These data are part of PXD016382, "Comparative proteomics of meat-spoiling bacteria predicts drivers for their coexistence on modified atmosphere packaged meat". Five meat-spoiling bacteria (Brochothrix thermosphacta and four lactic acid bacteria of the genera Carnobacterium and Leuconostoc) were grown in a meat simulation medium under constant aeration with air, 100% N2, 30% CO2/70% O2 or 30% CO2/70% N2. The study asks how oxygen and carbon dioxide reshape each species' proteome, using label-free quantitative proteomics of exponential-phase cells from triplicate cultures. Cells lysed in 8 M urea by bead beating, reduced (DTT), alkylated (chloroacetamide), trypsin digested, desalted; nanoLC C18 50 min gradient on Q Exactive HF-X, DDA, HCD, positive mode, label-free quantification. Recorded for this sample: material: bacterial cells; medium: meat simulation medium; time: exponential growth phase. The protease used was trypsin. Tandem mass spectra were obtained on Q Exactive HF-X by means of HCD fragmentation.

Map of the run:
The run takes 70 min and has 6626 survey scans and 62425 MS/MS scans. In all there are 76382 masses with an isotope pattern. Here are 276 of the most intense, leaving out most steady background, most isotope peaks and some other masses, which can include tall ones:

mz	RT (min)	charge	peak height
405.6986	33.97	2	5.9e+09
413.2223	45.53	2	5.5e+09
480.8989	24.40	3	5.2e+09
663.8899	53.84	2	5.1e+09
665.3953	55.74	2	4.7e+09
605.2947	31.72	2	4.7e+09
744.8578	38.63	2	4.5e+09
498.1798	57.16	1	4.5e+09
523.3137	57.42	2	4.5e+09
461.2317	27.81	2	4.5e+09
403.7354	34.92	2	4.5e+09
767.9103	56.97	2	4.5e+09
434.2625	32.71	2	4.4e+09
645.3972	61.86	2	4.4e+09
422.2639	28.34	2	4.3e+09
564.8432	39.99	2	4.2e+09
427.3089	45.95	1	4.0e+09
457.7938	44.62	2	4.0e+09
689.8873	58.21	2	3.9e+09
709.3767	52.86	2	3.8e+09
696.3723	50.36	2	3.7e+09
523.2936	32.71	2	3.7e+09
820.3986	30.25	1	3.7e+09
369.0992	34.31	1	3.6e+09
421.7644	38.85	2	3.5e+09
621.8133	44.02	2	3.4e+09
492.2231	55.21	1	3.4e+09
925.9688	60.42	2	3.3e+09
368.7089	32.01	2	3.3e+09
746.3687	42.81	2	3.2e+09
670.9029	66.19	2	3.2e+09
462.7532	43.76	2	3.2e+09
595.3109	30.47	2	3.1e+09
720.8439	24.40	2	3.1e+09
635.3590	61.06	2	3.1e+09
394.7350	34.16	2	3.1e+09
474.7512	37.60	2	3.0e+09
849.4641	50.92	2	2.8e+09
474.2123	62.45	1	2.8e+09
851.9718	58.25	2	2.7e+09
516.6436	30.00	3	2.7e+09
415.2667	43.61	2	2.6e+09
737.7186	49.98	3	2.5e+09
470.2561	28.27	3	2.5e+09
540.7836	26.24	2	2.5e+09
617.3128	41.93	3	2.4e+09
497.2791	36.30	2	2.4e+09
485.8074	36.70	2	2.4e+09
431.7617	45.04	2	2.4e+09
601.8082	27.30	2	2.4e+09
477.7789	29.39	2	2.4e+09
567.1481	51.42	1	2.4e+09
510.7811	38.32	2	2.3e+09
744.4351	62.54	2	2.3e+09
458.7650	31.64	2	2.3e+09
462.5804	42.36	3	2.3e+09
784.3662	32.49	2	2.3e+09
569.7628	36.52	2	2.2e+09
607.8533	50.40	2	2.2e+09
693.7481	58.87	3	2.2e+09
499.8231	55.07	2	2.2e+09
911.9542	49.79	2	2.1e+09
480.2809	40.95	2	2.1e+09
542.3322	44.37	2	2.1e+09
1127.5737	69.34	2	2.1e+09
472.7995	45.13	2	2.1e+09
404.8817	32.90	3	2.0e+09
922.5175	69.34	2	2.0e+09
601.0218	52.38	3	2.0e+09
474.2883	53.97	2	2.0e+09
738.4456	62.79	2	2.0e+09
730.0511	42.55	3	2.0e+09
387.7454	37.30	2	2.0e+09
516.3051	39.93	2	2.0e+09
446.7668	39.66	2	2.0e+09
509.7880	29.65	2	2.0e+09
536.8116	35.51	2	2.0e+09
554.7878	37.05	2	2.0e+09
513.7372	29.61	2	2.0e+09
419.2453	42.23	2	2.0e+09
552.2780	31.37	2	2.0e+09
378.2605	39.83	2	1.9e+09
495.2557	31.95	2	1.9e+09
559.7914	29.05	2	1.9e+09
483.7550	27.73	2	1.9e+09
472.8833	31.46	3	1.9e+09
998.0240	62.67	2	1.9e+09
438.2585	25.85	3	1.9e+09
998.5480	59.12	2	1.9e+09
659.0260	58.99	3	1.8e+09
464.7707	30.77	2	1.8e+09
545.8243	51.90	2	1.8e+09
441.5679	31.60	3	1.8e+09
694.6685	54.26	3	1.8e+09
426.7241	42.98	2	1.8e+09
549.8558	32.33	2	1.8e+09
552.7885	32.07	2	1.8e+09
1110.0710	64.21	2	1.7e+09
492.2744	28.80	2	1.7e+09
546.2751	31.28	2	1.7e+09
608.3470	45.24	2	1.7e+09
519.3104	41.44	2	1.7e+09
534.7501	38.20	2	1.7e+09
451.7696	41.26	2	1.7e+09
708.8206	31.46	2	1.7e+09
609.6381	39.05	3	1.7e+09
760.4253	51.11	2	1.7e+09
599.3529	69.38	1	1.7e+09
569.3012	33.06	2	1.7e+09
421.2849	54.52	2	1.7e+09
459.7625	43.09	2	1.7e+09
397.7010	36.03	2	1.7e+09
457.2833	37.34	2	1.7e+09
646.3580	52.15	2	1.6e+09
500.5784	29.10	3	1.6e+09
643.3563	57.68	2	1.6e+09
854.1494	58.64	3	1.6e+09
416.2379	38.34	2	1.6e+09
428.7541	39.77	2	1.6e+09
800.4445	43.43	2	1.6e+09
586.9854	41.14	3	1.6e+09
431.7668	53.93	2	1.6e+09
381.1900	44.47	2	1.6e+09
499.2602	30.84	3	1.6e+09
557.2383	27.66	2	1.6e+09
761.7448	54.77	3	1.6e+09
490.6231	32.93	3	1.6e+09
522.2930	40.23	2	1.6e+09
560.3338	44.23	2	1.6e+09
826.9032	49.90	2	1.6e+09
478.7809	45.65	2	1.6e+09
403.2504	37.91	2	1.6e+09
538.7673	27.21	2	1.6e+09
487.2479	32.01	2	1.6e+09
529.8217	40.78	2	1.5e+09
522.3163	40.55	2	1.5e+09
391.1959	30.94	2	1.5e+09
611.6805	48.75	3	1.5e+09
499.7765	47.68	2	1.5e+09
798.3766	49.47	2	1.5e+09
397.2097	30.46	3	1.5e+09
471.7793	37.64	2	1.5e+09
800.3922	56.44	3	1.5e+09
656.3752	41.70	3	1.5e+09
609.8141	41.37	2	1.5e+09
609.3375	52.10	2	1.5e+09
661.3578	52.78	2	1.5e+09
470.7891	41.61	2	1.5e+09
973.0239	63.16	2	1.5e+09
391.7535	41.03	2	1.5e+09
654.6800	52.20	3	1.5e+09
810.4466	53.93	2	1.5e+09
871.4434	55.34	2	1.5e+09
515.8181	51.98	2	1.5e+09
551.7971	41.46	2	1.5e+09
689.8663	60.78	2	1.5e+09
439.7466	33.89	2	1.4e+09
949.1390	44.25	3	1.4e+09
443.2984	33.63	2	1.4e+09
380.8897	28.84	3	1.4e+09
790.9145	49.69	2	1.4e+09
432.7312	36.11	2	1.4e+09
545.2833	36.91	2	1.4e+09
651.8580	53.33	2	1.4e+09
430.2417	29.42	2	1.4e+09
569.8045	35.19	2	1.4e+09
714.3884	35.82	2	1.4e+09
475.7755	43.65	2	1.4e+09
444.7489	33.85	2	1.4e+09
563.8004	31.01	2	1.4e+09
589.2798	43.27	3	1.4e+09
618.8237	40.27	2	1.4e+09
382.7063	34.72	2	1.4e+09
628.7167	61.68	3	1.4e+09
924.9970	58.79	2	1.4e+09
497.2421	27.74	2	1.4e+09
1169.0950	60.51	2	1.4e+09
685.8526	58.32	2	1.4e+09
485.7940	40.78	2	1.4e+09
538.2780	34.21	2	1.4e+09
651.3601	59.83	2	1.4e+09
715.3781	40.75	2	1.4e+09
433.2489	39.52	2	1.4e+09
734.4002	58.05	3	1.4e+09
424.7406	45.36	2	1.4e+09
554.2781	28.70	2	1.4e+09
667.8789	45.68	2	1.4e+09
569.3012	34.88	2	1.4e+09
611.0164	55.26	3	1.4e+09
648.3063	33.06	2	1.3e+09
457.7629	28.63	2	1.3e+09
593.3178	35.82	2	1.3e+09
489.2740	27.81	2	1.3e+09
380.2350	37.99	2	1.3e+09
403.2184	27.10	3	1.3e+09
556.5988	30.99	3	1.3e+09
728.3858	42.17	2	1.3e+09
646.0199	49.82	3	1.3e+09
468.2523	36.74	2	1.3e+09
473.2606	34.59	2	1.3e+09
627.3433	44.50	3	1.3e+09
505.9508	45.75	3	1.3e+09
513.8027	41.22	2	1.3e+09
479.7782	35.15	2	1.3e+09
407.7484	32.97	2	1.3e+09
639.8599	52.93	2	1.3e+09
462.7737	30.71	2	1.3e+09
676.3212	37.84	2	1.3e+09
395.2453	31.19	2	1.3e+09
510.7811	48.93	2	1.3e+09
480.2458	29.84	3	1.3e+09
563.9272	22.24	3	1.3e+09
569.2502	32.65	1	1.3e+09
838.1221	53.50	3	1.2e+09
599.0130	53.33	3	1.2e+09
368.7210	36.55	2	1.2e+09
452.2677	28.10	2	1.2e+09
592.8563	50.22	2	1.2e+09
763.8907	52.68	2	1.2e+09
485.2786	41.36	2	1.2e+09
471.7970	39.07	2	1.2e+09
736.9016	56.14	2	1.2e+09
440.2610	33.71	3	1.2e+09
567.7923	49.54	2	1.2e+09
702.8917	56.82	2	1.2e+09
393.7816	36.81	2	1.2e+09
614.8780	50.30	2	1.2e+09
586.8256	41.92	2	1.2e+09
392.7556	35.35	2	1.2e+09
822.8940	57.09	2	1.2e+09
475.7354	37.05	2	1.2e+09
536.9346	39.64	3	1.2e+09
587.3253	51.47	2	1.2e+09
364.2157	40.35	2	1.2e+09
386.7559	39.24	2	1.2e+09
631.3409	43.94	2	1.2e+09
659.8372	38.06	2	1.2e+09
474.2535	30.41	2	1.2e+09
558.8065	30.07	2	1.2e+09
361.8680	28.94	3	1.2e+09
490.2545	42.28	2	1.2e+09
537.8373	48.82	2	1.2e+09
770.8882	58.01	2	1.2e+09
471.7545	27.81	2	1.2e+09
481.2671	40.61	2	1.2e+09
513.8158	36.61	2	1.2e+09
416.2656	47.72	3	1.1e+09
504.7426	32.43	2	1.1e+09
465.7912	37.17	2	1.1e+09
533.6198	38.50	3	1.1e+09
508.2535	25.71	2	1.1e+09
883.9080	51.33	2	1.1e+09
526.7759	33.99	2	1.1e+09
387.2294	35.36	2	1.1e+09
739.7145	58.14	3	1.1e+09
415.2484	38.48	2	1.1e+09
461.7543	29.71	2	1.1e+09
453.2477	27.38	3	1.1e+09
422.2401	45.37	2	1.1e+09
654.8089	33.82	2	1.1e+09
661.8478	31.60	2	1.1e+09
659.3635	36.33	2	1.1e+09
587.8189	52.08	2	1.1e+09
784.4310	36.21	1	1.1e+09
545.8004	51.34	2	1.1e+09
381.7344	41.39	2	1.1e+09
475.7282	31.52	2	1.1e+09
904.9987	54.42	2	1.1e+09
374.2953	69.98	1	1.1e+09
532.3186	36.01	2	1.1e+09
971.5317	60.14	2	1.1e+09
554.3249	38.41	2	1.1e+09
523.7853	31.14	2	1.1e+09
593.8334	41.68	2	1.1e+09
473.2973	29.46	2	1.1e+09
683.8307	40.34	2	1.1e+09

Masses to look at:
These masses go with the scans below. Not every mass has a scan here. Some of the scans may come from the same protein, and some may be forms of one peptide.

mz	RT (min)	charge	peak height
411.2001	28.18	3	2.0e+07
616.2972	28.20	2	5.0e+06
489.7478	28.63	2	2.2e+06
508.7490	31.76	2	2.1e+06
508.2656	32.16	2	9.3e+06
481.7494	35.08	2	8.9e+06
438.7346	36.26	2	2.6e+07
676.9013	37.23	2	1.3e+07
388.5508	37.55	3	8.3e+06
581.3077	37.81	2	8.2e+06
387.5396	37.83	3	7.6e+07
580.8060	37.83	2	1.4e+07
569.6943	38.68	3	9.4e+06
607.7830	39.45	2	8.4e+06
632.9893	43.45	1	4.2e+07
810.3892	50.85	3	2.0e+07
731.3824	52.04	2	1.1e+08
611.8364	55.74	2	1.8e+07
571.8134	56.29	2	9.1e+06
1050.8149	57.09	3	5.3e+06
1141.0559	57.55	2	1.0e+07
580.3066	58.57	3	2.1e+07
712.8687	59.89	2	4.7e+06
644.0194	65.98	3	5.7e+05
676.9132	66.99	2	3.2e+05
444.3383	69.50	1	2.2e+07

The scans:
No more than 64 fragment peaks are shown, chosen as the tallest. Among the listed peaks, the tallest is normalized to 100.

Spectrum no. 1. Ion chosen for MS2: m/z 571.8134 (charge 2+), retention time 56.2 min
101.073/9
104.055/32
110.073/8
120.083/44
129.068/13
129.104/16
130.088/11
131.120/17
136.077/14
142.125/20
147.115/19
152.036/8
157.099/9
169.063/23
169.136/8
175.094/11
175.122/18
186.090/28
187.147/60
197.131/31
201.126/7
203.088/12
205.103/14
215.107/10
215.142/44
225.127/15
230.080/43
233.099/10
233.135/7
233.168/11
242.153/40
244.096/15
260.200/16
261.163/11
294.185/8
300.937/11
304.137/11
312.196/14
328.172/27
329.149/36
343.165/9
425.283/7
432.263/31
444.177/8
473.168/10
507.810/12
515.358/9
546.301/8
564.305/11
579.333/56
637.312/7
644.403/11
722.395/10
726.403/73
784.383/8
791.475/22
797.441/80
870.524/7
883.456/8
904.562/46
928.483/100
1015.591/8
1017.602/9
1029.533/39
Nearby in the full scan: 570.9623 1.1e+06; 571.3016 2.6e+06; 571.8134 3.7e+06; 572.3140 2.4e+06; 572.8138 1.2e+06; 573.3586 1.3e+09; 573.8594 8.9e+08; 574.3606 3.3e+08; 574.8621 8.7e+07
Matched peaks:
175.122 → y1
432.263 → y4
579.333 → y5
726.403 → y6
797.441 → y7
928.483 → y8
1029.533 → y9
215.142 → b2
197.131 → b2-H2O
328.172 → b3-H2O
187.147 → a2
175.094 → int. MA-CO
201.126 → int. TV
203.088 → int. MA
205.103 → int. TM-CO
233.099 → int. TM
304.137 → int. TMA
104.055 → M immonium
120.083 → F immonium
Candidates:
1. ITMAFFGTVR (very high)

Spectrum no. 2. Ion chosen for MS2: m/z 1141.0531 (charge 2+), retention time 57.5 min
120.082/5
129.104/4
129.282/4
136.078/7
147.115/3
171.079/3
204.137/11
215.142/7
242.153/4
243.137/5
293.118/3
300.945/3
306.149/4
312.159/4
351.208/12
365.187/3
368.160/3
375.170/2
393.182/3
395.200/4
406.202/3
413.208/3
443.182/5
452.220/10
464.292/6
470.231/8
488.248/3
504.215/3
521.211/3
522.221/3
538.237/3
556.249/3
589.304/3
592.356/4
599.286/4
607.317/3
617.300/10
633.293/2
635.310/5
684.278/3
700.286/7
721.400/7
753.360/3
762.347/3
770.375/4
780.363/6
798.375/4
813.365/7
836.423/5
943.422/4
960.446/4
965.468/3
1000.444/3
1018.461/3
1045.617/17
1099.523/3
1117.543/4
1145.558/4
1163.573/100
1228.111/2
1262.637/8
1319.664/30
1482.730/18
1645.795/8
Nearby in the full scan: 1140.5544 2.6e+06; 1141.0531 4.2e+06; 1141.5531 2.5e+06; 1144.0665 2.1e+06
Matched peaks:
147.115 → y1
204.137 → y2
351.208 → y3
464.292 → y4
592.356 → y5
721.400 → y6
836.423 → y7
965.468 → y8
1163.573 → y10
1262.637 → y11
1319.664 → y12
1482.730 → y13
1645.795 → y14
243.137 → b2
635.310 → b6
798.375 → b7
1018.461 → b9
1117.543 → b10
129.104 → y1-H2O
1145.558 → y10-H2O
312.159 → b3-H2O
413.208 → b4-H2O
470.231 → b5-H2O
617.300 → b6-H2O
780.363 → b7-H2O
1000.444 → b9-H2O
1099.523 → b10-H2O
215.142 → a2
607.317 → a6
242.153 → int. QL
306.149 → int. TGF
393.182 → int. STGF
443.182 → int. PTED
700.286 → int. PTEDEQ
120.082 → F immonium
136.078 → Y immonium
Candidates:
1. ELSTGFYYGVPTEDEQLFGK picked at isotope +1 (very high)

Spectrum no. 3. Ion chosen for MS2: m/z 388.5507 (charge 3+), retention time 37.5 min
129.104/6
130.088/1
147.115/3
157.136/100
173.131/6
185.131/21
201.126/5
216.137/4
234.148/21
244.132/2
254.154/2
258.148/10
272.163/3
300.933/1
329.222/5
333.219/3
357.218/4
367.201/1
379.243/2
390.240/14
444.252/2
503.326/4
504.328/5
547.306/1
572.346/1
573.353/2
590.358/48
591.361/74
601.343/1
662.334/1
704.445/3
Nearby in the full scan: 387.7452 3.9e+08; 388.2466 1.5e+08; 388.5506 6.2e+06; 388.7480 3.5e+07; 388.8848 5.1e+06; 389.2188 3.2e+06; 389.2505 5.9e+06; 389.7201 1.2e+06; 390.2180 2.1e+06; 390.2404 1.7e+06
Matched peaks:
147.115 → y1
367.201 → y3
129.104 → y1-H2O
130.088 → y1-NH3
Candidates:
1. LIHFASQYGK (low)

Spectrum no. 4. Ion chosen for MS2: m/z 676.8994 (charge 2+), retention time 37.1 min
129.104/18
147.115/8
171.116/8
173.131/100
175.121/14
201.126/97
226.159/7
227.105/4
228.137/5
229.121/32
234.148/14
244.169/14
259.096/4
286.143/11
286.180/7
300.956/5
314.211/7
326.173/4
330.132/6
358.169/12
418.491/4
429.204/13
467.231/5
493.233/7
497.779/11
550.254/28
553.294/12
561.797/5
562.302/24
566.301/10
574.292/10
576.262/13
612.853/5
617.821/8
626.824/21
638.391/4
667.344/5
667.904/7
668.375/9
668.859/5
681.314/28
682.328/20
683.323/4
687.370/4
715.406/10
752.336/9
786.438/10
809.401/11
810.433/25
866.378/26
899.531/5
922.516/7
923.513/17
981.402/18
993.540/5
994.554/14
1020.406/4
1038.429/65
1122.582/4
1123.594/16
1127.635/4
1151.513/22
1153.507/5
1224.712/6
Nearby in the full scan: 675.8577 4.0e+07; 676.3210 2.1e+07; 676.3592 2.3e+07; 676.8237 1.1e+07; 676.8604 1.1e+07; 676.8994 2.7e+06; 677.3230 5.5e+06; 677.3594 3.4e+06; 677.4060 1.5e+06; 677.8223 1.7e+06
Matched peaks:
147.115 → y1
715.406 → y7
786.438 → y8
899.531 → y9
1127.635 → y11
1224.712 → y12
612.853 → y12^2
226.159 → b2
638.391 → b6
129.104 → y1-H2O
667.904 → prec-H2O^2
668.375 → prec-NH3^2
Candidates:
1. KPEVLAPAGTLEK (high)
Probable co-eluting peptide: SIIGDGGAMGGSDSK, charge 2, m/z 676.32; its peaks: b2 201.126, y2 234.148, b3 314.211, y5 493.233, y6 550.254, y8 752.336, y10 866.378, y11 981.402, y12 1038.429, y13 1151.513

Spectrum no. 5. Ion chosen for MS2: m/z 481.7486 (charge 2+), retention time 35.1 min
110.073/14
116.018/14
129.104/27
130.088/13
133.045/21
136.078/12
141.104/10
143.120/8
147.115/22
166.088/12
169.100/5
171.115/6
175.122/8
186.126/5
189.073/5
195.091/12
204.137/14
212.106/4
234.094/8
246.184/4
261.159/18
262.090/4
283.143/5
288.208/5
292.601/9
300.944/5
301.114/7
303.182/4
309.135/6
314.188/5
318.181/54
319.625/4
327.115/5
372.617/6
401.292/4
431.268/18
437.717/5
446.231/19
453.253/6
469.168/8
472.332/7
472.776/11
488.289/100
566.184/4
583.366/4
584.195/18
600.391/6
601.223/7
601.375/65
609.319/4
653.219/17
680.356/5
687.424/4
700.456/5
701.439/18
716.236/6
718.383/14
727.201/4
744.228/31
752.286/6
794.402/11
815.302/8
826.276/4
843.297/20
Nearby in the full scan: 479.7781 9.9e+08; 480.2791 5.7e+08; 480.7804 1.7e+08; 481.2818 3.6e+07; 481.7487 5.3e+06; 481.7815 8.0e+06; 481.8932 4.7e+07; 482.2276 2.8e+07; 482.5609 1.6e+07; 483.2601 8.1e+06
Matched peaks:
147.115 → y1
246.184 → y2
609.319 → y5
680.356 → y6
794.402 → y7
446.231 → y8^2
169.100 → b2
283.143 → b3
129.104 → y1-H2O
130.088 → y1-NH3
437.717 → y8-NH3^2
141.104 → a2
Candidates:
1. APNAMMTVK (high)

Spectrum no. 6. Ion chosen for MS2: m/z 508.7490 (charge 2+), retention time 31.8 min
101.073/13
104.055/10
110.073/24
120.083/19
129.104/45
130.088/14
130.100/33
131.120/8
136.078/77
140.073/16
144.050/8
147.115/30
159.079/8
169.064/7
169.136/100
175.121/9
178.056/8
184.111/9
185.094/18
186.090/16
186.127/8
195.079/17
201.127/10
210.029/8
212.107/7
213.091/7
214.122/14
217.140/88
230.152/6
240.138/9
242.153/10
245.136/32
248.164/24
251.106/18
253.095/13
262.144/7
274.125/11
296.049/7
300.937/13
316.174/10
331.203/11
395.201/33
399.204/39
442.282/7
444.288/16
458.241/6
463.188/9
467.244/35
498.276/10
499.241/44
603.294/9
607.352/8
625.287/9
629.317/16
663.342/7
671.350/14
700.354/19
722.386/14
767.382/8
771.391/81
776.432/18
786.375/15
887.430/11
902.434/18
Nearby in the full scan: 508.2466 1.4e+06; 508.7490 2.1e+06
Matched peaks:
147.115 → y1
248.164 → y2
395.201 → y3
671.350 → y5
786.375 → y6
887.430 → y7
129.104 → y1-H2O
130.088 → y1-NH3
230.152 → y2-H2O
331.203 → y3-CH4SO
444.288 → y4-CH4SO
607.352 → y5-CH4SO
722.386 → y6-CH4SO
212.107 → b2-H2O
213.091 → b2-NH3
101.073 → a1
499.241 → prec-H2O^2
104.055 → M immonium
136.078 → Y immonium
Candidates:
1. QTDYLM[Oxidation]TK picked at isotope +1 (very high)

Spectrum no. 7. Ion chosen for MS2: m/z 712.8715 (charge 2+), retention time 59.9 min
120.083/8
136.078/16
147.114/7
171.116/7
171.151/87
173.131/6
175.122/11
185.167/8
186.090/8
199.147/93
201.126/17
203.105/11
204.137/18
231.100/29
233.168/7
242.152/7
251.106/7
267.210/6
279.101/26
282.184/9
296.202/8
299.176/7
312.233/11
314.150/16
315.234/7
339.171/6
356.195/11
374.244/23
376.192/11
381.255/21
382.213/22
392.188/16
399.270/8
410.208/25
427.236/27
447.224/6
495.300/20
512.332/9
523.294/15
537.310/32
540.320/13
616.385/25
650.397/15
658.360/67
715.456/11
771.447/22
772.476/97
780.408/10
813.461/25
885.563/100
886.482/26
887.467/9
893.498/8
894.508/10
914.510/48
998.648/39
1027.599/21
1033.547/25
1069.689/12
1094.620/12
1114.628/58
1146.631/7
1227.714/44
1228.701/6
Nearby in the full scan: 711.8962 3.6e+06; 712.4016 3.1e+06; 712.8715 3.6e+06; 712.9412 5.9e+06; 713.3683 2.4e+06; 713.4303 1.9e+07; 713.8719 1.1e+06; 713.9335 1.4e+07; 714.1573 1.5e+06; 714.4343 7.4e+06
Matched peaks:
175.122 → y1
658.360 → y6
771.447 → y7
886.482 → y8
1033.547 → y9
1146.631 → y10
279.101 → b2
392.188 → b3
251.106 → a2
120.083 → F immonium
136.078 → Y immonium
Candidates:
1. YDLFDLPISGER (high)
Probable co-eluting peptide: VVISLTYIYGIGK, charge 2, m/z 713.43; its peaks: y1 147.114, b2 199.147, y2 204.137, b3 312.233, y4 374.244, y5 537.310, y6 650.397, y7 813.461, y8 914.510, y9 1027.599, y10 1114.628, y11 1227.714

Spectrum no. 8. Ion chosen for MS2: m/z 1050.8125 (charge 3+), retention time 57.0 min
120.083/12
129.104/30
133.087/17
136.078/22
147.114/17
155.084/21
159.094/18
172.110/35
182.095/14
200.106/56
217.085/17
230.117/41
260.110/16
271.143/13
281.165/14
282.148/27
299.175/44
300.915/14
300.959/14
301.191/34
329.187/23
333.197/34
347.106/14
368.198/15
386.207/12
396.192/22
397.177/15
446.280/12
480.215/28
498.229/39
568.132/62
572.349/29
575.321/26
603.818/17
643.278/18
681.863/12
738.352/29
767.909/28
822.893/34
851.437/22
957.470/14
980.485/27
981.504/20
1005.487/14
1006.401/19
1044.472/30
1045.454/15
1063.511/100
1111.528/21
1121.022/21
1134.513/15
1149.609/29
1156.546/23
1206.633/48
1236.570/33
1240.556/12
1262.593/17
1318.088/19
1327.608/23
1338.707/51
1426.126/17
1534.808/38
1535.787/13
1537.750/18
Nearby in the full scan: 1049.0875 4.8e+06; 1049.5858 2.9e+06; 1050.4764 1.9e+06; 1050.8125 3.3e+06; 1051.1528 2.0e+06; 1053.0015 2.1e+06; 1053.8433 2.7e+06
Matched peaks:
147.114 → y1
333.197 → y2
446.280 → y3
575.321 → y4
1005.487 → y7
1134.513 → y8
1262.593 → y9
1537.750 → y11
957.470 → y14^2
1063.511 → y16^2
1121.022 → y17^2
1156.546 → y18^2
1236.570 → y19^2
1318.088 → y20^2
1426.126 → y22^2
200.106 → b2
299.175 → b3
129.104 → y1-H2O
182.095 → b2-H2O
281.165 → b3-H2O
282.148 → b3-NH3
396.192 → b4-H2O
397.177 → b4-NH3
498.229 → b5-NH3
1006.401 → b9-H2O
172.110 → a2
1044.472 → prec-H2O^3
217.085 → int. DT
347.106 → int. C[Carbamidomethyl]AD
368.198 → int. KQE-H2O
386.207 → int. KQE
120.083 → F immonium
136.078 → Y immonium
159.094 → W immonium
Candidates:
1. QAVDTYC[Carbamidomethyl]ADPDNYVFKQEWEDELWK picked at isotope +1 (very high)

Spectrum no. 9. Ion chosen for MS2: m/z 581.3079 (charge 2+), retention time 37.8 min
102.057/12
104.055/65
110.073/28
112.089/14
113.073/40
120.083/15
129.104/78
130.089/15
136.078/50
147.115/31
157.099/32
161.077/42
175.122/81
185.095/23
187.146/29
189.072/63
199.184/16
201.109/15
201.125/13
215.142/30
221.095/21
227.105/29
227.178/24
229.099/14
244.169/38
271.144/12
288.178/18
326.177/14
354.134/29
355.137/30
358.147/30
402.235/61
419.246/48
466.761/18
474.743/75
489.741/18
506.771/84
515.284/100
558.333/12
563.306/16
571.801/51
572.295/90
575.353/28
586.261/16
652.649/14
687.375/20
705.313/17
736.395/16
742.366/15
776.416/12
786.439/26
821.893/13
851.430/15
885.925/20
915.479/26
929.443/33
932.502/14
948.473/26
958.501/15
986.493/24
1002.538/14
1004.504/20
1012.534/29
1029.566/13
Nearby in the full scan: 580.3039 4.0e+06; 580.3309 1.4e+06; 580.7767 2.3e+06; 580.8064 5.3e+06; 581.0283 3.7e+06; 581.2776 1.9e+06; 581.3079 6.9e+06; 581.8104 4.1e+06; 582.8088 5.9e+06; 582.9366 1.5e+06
Matched peaks:
175.122 → y1
419.246 → y3
575.353 → y4
288.178 → y4^2
402.235 → y6^2
932.502 → y7
466.761 → y7^2
1029.566 → y8
515.284 → y8^2
358.147 → b3
586.261 → b5
742.366 → b6
986.493 → b8
786.439 → y6-NH3
915.479 → y7-NH3
1012.534 → y8-NH3
506.771 → y8-NH3^2
201.109 → a2
958.501 → a8
571.801 → prec-H2O^2
572.295 → prec-NH3^2
227.105 → int. PE
326.177 → int. PEV
102.057 → E immonium
104.055 → M immonium
112.089 → R-NH3 immonium
120.083 → F immonium
Candidates:
1. MPEVERPFR picked at isotope +1 (very high)

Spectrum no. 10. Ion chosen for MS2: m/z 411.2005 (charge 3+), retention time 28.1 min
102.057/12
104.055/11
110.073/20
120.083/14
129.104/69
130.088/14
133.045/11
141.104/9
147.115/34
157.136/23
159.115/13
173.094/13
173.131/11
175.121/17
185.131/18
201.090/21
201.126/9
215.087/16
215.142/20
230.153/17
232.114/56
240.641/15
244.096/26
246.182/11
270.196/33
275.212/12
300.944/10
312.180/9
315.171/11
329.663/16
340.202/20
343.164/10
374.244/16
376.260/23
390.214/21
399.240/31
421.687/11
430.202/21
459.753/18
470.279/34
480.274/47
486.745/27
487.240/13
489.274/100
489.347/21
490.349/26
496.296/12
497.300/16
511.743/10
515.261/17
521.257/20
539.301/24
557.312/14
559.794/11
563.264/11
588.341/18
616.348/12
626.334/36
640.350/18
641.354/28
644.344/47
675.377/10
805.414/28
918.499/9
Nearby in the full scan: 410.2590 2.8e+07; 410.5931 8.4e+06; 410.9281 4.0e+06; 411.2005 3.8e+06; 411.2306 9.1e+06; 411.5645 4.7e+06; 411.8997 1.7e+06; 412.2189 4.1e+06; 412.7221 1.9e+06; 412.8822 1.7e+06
Matched peaks:
175.121 → y1
390.214 → y3
521.257 → y4
329.663 → y5^2
430.202 → y7^2
486.745 → y8^2
421.687 → b7^2
133.045 → a1
232.114 → a2
104.055 → M immonium
110.073 → H immonium
Candidates:
1. C[Carbamidomethyl]VLSNHMSQR (very high)
Probable co-eluting peptide: RLEASSVNGAVK, charge 3, m/z 410.90; its peaks: y1 147.115, y2 246.182, b2 270.196, y4 374.244, b3 399.240, b4 470.279, b5 557.312, b6 644.344

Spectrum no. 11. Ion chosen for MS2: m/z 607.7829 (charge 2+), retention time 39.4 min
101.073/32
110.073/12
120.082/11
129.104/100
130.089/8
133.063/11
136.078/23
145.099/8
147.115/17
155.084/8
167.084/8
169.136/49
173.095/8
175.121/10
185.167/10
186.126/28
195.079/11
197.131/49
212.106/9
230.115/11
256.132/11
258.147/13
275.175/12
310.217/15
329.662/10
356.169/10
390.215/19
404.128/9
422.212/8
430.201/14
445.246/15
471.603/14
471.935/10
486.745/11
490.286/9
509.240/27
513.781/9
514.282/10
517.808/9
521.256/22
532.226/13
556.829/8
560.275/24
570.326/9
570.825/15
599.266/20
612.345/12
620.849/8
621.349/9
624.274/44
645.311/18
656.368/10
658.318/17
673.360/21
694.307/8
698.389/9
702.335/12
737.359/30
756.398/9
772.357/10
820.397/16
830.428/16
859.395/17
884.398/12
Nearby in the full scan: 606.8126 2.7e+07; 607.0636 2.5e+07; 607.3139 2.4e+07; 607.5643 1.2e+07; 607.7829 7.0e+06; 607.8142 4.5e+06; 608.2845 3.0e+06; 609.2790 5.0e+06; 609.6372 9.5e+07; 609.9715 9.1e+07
Relative to scan 10, the neutral mass is about 17.03 Da lighter. Recurring here: scan 10's y1, y3, y4, y5^2, y7^2 and y8^2.
Matched peaks:
175.121 → y1
390.215 → y3
521.256 → y4
658.318 → y5
329.662 → y5^2
772.357 → y6
859.395 → y7
430.201 → y7^2
486.745 → y8^2
356.169 → b3
694.307 → b6
599.266 → prec-NH3^2
101.073 → Q immonium
110.073 → H immonium
Candidates:
1. C[Pyro-carbamidomethyl]VLSNHMSQR (moderate)

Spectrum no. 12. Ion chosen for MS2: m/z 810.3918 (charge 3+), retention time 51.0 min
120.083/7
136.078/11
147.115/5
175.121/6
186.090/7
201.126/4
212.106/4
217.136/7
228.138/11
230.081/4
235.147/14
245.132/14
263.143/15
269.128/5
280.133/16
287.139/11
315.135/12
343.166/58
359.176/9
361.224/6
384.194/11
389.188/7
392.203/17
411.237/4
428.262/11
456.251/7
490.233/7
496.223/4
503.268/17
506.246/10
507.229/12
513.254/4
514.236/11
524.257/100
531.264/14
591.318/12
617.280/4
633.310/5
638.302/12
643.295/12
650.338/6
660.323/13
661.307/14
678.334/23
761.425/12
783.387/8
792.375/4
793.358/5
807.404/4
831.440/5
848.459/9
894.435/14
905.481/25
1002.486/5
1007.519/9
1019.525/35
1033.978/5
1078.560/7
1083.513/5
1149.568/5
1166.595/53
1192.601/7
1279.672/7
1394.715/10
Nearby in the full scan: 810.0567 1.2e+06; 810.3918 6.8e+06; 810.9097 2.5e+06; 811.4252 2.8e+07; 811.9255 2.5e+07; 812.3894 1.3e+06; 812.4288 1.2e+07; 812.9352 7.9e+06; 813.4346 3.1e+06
Matched peaks:
175.121 → y1
783.387 → y7
392.203 → y7^2
1033.978 → y19^2
1083.513 → y20^2
263.143 → b2
638.302 → y5-NH3
245.132 → b2-H2O
235.147 → a2
120.083 → F immonium
136.078 → Y immonium
Candidates:
1. VYVAANM[Oxidation]VTHEGDEIGAGEFFR picked at isotope +1 (low)

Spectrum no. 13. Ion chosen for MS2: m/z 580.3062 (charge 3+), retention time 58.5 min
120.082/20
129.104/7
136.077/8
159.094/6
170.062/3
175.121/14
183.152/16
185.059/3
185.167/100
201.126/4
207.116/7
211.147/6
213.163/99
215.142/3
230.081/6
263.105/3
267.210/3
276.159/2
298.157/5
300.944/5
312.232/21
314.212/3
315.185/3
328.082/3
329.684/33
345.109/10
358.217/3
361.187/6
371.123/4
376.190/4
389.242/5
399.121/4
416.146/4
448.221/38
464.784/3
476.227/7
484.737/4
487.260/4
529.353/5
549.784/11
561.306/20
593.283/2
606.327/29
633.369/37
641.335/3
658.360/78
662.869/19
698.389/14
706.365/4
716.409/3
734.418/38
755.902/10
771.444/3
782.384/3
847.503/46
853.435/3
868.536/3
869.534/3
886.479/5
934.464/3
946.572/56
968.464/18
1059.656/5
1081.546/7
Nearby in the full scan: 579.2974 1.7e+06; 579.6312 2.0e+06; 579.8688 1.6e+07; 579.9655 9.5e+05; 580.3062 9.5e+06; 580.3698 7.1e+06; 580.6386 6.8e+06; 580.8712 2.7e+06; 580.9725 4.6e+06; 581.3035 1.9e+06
Against scan 7, the neutral mass is about 314.17 Da heavier. Recurring here: that scan's y1, y6, y7 and y8. Moved by the same mass: scan 7's b2 to 593.283 (b4 here), b3 to 706.365 (b5 here).
Matched peaks:
175.121 → y1
361.187 → y3
448.221 → y4
561.306 → y5
658.360 → y6
329.684 → y6^2
771.444 → y7
886.479 → y8
315.185 → b2
593.283 → b4
706.365 → b5
853.435 → b6
968.464 → b7
484.737 → b7^2
1081.546 → b8
641.335 → y6-NH3
298.157 → b2-NH3
476.227 → b7-NH3^2
376.190 → int. DLF
120.082 → F immonium
136.077 → Y immonium
159.094 → W immonium
Candidates:
1. WKYDLFDLPISGER (very high)
Probable co-eluting peptide: VLVITPFLEK, charge 2, m/z 579.87; its peaks: b2 213.163, y2 276.159, b3 312.232, y3 389.242, y5 633.369, y6 734.418, y7 847.503, y8 946.572, y9 1059.656

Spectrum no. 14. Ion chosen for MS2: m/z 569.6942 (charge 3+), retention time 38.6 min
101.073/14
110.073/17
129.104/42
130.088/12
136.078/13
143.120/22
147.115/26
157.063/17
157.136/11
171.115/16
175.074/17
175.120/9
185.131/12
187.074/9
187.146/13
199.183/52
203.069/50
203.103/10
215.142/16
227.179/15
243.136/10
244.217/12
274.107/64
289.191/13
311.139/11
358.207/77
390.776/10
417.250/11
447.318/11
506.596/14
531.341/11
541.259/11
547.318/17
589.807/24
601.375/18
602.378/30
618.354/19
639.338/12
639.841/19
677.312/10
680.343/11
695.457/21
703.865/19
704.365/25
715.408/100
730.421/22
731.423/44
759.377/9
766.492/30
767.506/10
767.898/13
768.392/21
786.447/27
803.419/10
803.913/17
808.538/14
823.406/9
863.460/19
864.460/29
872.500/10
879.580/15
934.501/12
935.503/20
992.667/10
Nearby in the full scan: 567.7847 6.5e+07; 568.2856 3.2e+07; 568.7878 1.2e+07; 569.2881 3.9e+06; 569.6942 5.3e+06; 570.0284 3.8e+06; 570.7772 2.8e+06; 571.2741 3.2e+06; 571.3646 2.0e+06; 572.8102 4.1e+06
Against scan 4, the neutral mass is about 354.28 Da heavier. Shared peaks include scan 4's y1, y7 and y8. Moved by the same mass: scan 4's b6 to 992.667 (b9 here).
Matched peaks:
147.115 → y1
547.318 → y5
618.354 → y6
715.408 → y7
358.207 → y7^2
786.447 → y8
227.179 → b2
808.538 → b7
992.667 → b9
129.104 → y1-H2O
130.088 → y1-NH3
199.183 → a2
Candidates:
1. ILKKPEVLAPAGTLEK (high)

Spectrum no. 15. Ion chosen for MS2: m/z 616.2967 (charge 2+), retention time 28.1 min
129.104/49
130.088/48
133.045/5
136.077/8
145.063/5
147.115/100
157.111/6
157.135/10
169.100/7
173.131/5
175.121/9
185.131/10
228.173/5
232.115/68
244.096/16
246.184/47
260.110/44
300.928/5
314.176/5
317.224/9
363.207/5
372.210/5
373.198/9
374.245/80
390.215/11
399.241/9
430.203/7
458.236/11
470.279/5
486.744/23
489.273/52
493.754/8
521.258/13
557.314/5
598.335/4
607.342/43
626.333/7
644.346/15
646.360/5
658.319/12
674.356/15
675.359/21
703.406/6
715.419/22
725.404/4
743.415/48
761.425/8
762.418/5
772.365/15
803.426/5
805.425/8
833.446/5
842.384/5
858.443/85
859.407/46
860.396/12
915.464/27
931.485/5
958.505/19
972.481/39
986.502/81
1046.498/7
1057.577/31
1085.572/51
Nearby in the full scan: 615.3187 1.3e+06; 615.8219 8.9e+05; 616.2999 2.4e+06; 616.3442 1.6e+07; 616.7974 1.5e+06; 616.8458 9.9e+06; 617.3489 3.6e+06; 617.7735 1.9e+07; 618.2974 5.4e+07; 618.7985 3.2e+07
The same neutral mass as scan 10, at another charge and at about the same time. Shared peaks include that scan's y1, y3, y4, y7^2 and y8^2.
Matched peaks:
175.121 → y1
390.215 → y3
521.258 → y4
658.319 → y5
772.365 → y6
430.203 → y7^2
972.481 → y8
486.744 → y8^2
260.110 → b2
373.198 → b3
842.384 → b7
157.111 → y1-H2O
372.210 → y3-H2O
133.045 → a1
232.115 → a2
Candidates:
1. C[Carbamidomethyl]VLSNHMSQR (very high)
Probable co-eluting peptide: RLEASSVNGAVK, charge 2, m/z 615.85; its peaks: y1 147.115, y2 246.184, y3 317.224, y4 374.245, b3 399.241, b4 470.279, b5 557.314, b6 644.346, b7 743.415, y8 761.425

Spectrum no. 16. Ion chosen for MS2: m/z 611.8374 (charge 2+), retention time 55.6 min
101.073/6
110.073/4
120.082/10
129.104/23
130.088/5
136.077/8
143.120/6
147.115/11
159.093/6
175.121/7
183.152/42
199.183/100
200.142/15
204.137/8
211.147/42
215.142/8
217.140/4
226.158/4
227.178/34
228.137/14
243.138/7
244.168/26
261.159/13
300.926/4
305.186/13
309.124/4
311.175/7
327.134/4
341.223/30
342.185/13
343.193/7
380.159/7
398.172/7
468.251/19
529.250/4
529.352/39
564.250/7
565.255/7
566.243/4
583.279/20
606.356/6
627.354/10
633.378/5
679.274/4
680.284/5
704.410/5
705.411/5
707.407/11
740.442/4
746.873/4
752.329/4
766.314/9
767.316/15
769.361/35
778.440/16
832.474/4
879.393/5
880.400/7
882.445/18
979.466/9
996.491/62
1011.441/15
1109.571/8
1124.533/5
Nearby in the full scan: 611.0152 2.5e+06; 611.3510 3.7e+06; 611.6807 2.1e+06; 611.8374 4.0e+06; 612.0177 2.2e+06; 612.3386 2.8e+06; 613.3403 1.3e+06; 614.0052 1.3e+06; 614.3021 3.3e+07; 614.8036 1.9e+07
Matched peaks:
147.115 → y1
769.361 → y6
882.445 → y7
228.137 → b2
341.223 → b3
129.104 → y1-H2O
130.088 → y1-NH3
101.073 → a1
200.142 → a2
136.077 → Y immonium
Candidates:
1. QVLLPM[Oxidation]TNYK (high)

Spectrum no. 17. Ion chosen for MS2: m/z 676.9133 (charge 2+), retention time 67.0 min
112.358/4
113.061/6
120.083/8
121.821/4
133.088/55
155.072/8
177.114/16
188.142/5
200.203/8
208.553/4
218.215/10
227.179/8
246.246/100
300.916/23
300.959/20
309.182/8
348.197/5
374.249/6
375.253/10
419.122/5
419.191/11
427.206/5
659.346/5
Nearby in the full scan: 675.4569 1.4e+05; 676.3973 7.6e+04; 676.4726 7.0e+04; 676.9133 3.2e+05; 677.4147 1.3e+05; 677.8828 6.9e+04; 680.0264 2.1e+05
Matched peaks: -
Candidates: unidentified

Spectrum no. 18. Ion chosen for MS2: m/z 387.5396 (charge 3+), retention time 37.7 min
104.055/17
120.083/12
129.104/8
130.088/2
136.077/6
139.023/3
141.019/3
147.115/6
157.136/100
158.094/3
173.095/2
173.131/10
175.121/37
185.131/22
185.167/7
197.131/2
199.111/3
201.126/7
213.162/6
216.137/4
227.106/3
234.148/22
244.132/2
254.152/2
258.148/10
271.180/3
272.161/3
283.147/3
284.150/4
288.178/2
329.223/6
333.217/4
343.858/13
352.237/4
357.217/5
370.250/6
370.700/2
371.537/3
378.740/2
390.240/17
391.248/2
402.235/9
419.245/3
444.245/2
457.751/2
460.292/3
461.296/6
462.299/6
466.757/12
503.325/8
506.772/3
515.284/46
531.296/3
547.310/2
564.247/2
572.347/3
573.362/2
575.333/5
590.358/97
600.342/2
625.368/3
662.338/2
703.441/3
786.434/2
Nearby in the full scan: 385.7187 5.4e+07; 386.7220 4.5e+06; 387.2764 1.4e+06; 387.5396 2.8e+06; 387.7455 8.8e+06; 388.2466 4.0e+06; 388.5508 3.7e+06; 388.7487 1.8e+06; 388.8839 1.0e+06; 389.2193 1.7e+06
Matched peaks:
175.121 → y1
419.245 → y3
288.178 → y4^2
402.235 → y6^2
466.757 → y7^2
515.284 → y8^2
343.858 → y8^3
158.094 → y1-NH3
786.434 → y6-NH3
457.751 → y7-H2O^2
506.772 → y8-NH3^2
104.055 → M immonium
120.083 → F immonium
Candidates:
1. MPEVERPFR (very high)
Probable co-eluting peptide: AISLGVSK, charge 2, m/z 387.74; its peaks: y1 147.115, b2 185.131, y2 234.148, b3 272.161, y3 333.217, y4 390.240, y5 503.325, y6 590.358, y7 703.441

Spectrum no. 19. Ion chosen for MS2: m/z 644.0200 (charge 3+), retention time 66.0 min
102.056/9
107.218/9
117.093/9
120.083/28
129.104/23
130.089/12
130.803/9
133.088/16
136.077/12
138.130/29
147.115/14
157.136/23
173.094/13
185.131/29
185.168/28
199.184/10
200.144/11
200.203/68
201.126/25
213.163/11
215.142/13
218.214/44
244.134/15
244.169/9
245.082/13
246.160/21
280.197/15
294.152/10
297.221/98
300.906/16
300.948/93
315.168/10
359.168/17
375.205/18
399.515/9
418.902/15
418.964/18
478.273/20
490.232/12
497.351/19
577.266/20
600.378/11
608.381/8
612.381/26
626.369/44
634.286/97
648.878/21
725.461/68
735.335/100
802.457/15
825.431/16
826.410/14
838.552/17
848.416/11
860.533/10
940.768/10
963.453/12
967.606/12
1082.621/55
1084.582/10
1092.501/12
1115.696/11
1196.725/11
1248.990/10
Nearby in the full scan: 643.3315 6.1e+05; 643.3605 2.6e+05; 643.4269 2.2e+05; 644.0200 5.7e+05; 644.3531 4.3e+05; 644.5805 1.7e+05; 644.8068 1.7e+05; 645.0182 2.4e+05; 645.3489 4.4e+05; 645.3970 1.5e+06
Matched peaks: -
Candidates: unassigned

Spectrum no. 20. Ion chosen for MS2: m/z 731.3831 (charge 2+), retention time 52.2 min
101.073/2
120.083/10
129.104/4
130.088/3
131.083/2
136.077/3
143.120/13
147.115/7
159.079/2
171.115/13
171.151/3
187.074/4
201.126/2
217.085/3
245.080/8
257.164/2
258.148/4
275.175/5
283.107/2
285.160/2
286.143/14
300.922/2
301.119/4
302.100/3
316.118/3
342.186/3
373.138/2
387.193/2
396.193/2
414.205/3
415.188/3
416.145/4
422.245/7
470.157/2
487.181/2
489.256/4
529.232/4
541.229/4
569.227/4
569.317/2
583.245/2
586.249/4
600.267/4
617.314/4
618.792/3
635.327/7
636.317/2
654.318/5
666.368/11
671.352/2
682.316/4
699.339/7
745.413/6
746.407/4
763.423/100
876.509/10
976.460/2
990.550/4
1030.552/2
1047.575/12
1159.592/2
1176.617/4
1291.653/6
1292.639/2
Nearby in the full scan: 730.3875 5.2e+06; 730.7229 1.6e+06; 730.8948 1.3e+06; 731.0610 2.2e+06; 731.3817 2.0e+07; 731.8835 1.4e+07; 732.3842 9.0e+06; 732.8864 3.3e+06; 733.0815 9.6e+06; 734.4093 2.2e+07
Matched peaks:
147.115 → y1
275.175 → y2
422.245 → y3
569.317 → y4
666.368 → y5
763.423 → y6
876.509 → y7
990.550 → y8
1047.575 → y9
1176.617 → y10
1291.653 → y11
171.115 → b2
286.143 → b3
415.188 → b4
586.249 → b6
699.339 → b7
129.104 → y1-H2O
130.088 → y1-NH3
257.164 → y2-H2O
1030.552 → y9-NH3
1159.592 → y10-NH3
569.227 → b6-NH3
682.316 → b7-NH3
143.120 → a2
258.148 → a3
387.193 → a4
159.079 → int. AD-CO
187.074 → int. AD
217.085 → int. DE-CO
245.080 → int. DE
283.107 → int. EGN-H2O
285.160 → int. GNL
301.119 → int. EGN
302.100 → int. DEG
316.118 → int. ADE
342.186 → int. PPF
373.138 → int. ADEG
414.205 → int. EGNL
416.145 → int. DEGN
489.256 → int. PPFF
617.314 → int. PPFFQ
101.073 → Q immonium
120.083 → F immonium
Candidates:
1. VADEGNLPPFFQK (very high)

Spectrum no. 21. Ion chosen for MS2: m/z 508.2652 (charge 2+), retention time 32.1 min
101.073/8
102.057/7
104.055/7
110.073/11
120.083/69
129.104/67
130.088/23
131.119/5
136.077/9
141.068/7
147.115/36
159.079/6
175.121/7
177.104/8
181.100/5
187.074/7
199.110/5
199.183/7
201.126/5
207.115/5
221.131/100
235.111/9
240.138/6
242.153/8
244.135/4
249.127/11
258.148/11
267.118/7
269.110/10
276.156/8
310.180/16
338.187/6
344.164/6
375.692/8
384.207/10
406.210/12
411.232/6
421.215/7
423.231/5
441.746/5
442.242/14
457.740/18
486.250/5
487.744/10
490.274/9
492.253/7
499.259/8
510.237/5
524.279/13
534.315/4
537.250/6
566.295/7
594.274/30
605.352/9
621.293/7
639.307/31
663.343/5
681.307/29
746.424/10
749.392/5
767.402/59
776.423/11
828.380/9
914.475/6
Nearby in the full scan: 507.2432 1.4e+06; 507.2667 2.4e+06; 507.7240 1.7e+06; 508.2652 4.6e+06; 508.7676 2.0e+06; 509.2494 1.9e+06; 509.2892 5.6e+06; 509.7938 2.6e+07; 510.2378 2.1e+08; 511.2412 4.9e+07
Matched peaks:
147.115 → y1
276.156 → y2
423.231 → y3
524.279 → y4
639.307 → y5
767.402 → y6
384.207 → y6^2
914.475 → y7
457.740 → y7^2
249.127 → b2
492.253 → b4
129.104 → y1-H2O
130.088 → y1-NH3
258.148 → y2-H2O
621.293 → y5-H2O
749.392 → y6-H2O
375.692 → y6-NH3^2
221.131 → a2
499.259 → prec-H2O^2
244.135 → int. KD
102.057 → E immonium
120.083 → F immonium
Candidates:
1. TFKDTFEK (very high)

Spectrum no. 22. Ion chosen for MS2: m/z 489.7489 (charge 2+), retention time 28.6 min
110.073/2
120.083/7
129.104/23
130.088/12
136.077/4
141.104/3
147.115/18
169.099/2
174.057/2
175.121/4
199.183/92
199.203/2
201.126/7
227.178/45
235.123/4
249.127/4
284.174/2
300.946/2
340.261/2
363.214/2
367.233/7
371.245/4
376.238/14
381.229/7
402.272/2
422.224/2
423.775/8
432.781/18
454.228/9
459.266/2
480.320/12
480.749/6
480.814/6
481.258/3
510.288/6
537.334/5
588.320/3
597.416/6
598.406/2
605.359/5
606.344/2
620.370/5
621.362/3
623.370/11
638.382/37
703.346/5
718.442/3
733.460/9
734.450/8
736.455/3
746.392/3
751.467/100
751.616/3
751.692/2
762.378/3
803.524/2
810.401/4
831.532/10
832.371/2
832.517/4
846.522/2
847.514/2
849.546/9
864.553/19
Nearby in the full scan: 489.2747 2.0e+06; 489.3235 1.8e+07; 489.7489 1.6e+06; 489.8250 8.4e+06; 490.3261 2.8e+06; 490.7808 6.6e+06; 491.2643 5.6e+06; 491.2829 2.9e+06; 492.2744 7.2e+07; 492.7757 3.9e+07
Compared with scan 5, this peptide measures about 16.00 Da heavier. Recurring here: scan 5's b2 and y1. Moved by the same mass, divided by the ion's charge: that scan's y8^2 to 454.228.
Matched peaks:
147.115 → y1
454.228 → y8^2
169.099 → b2
832.371 → b8
130.088 → y1-NH3
422.224 → y8-CH4SO^2
141.104 → a2
Candidates:
1. APNAM[Oxidation]MTVK (low)
2. APNAMM[Oxidation]TVK (very low)
Positional isomers that this scan does not fully resolve.

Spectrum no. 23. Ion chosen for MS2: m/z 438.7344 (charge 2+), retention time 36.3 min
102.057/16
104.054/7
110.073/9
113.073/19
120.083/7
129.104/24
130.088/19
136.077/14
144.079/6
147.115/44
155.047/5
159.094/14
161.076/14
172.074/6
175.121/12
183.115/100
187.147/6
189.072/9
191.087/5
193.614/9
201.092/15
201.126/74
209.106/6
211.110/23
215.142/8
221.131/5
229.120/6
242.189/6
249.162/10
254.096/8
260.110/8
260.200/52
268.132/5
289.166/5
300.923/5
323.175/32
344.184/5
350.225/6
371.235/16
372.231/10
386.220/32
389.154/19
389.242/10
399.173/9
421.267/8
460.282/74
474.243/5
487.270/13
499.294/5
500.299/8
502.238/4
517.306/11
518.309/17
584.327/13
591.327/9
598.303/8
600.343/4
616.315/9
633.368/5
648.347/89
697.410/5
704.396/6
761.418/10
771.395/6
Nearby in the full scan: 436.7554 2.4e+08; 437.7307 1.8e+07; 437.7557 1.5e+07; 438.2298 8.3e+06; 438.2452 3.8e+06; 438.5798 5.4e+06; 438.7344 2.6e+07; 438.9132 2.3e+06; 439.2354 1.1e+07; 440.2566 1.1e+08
Matched peaks:
147.115 → y1
260.200 → y2
389.242 → y3
460.282 → y4
591.327 → y5
648.347 → y6
229.120 → b2
129.104 → y1-H2O
130.088 → y1-NH3
242.189 → y2-H2O
371.235 → y3-H2O
211.110 → b2-H2O
268.132 → b3-H2O
399.173 → b4-H2O
102.057 → a1
201.126 → a2
161.076 → int. GM-CO
189.072 → int. GM
260.110 → int. GMA
389.154 → int. GMAE
104.054 → M immonium
Candidates:
1. EVGMAEIK (very high)
Probable co-eluting peptide: VLHAYIETPNR, charge 3, m/z 438.24; its peaks: y1 175.121, y2 289.166, b3 350.225, y3 386.220, y4 487.270, b5 584.327, y5 616.315, b6 697.410

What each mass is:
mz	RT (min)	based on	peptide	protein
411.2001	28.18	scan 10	C[Carbamidomethyl]VLSNHMSQR	U32 family peptidase (A0AAW9JZH7)
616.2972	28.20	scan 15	C[Carbamidomethyl]VLSNHMSQR	U32 family peptidase (A0AAW9JZH7)
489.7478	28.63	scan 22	APNAM[Oxidation]MTVK (site uncertain)	U32 family peptidase (A0AAW9JZH7)
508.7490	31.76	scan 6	QTDYLM[Oxidation]TK picked at isotope +1	GNAT family N-acetyltransferase (A0AAW9JTF2)
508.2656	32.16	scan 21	TFKDTFEK	GNAT family N-acetyltransferase (A0AAW9JTF2)
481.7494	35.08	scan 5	APNAMMTVK	U32 family peptidase (A0AAW9JZH7)
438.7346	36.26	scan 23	EVGMAEIK	U32 family peptidase (A0AAW9JZH7)
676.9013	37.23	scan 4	KPEVLAPAGTLEK	U32 family peptidase (A0AAW9JZH7)
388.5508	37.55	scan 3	LIHFASQYGK (uncertain)	GNAT family N-acetyltransferase (A0AAW9JTF2), if the peptide is right
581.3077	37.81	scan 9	MPEVERPFR picked at isotope +1	tyrP
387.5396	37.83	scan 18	MPEVERPFR	tyrP
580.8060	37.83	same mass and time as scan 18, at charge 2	MPEVERPFR	tyrP
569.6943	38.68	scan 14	ILKKPEVLAPAGTLEK	U32 family peptidase (A0AAW9JZH7)
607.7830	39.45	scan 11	C[Pyro-carbamidomethyl]VLSNHMSQR (uncertain)	U32 family peptidase (A0AAW9JZH7), if the peptide is right
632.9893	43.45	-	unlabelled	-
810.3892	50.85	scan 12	VYVAANM[Oxidation]VTHEGDEIGAGEFFR picked at isotope +1 (uncertain)	U32 family peptidase (A0AAW9JZH7), if the peptide is right
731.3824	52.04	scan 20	VADEGNLPPFFQK	tyrP
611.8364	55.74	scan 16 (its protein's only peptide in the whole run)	QVLLPM[Oxidation]TNYK	YfhO family protein (A0AB35G088) (rests on one peptide)
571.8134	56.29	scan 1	ITMAFFGTVR	tyrP
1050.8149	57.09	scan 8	QAVDTYC[Carbamidomethyl]ADPDNYVFKQEWEDELWK picked at isotope +1	U32 family peptidase (A0AAW9JZH7)
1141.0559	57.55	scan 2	ELSTGFYYGVPTEDEQLFGK picked at isotope +1	U32 family peptidase (A0AAW9JZH7)
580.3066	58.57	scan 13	WKYDLFDLPISGER	U32 family peptidase (A0AAW9JZH7)
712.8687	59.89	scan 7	YDLFDLPISGER	U32 family peptidase (A0AAW9JZH7)
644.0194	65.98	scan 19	unlabelled	-
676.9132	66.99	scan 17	unlabelled	-
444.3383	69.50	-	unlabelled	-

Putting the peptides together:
- Scans 1, 9, 18 and 20: 3 peptides of Tyrosine-tyramine antiporter (tyrP, A0AAW9JZ77). These scans cover residues 15-24, 313-325 and 389-397 of its 473 residues.
- Scans 2, 4, 5, 7, 8, 10, 13, 14, 15, 22 and 23: 9 peptides of U32 family peptidase (RAK27_03605, A0AAW9JZH7). These scans cover residues 4-19, 147-154, 180-189, 202-215, 272-296, 301-320 and 385-393 of its 410 residues. Scans 11 and 12 may belong here too.
- Scans 6 and 21: 2 peptides of GNAT family N-acetyltransferase (RAK27_04335, A0AAW9JTF2). These scans cover residues 23-30 and 162-169 of its 171 residues. Scan 3 may belong here too.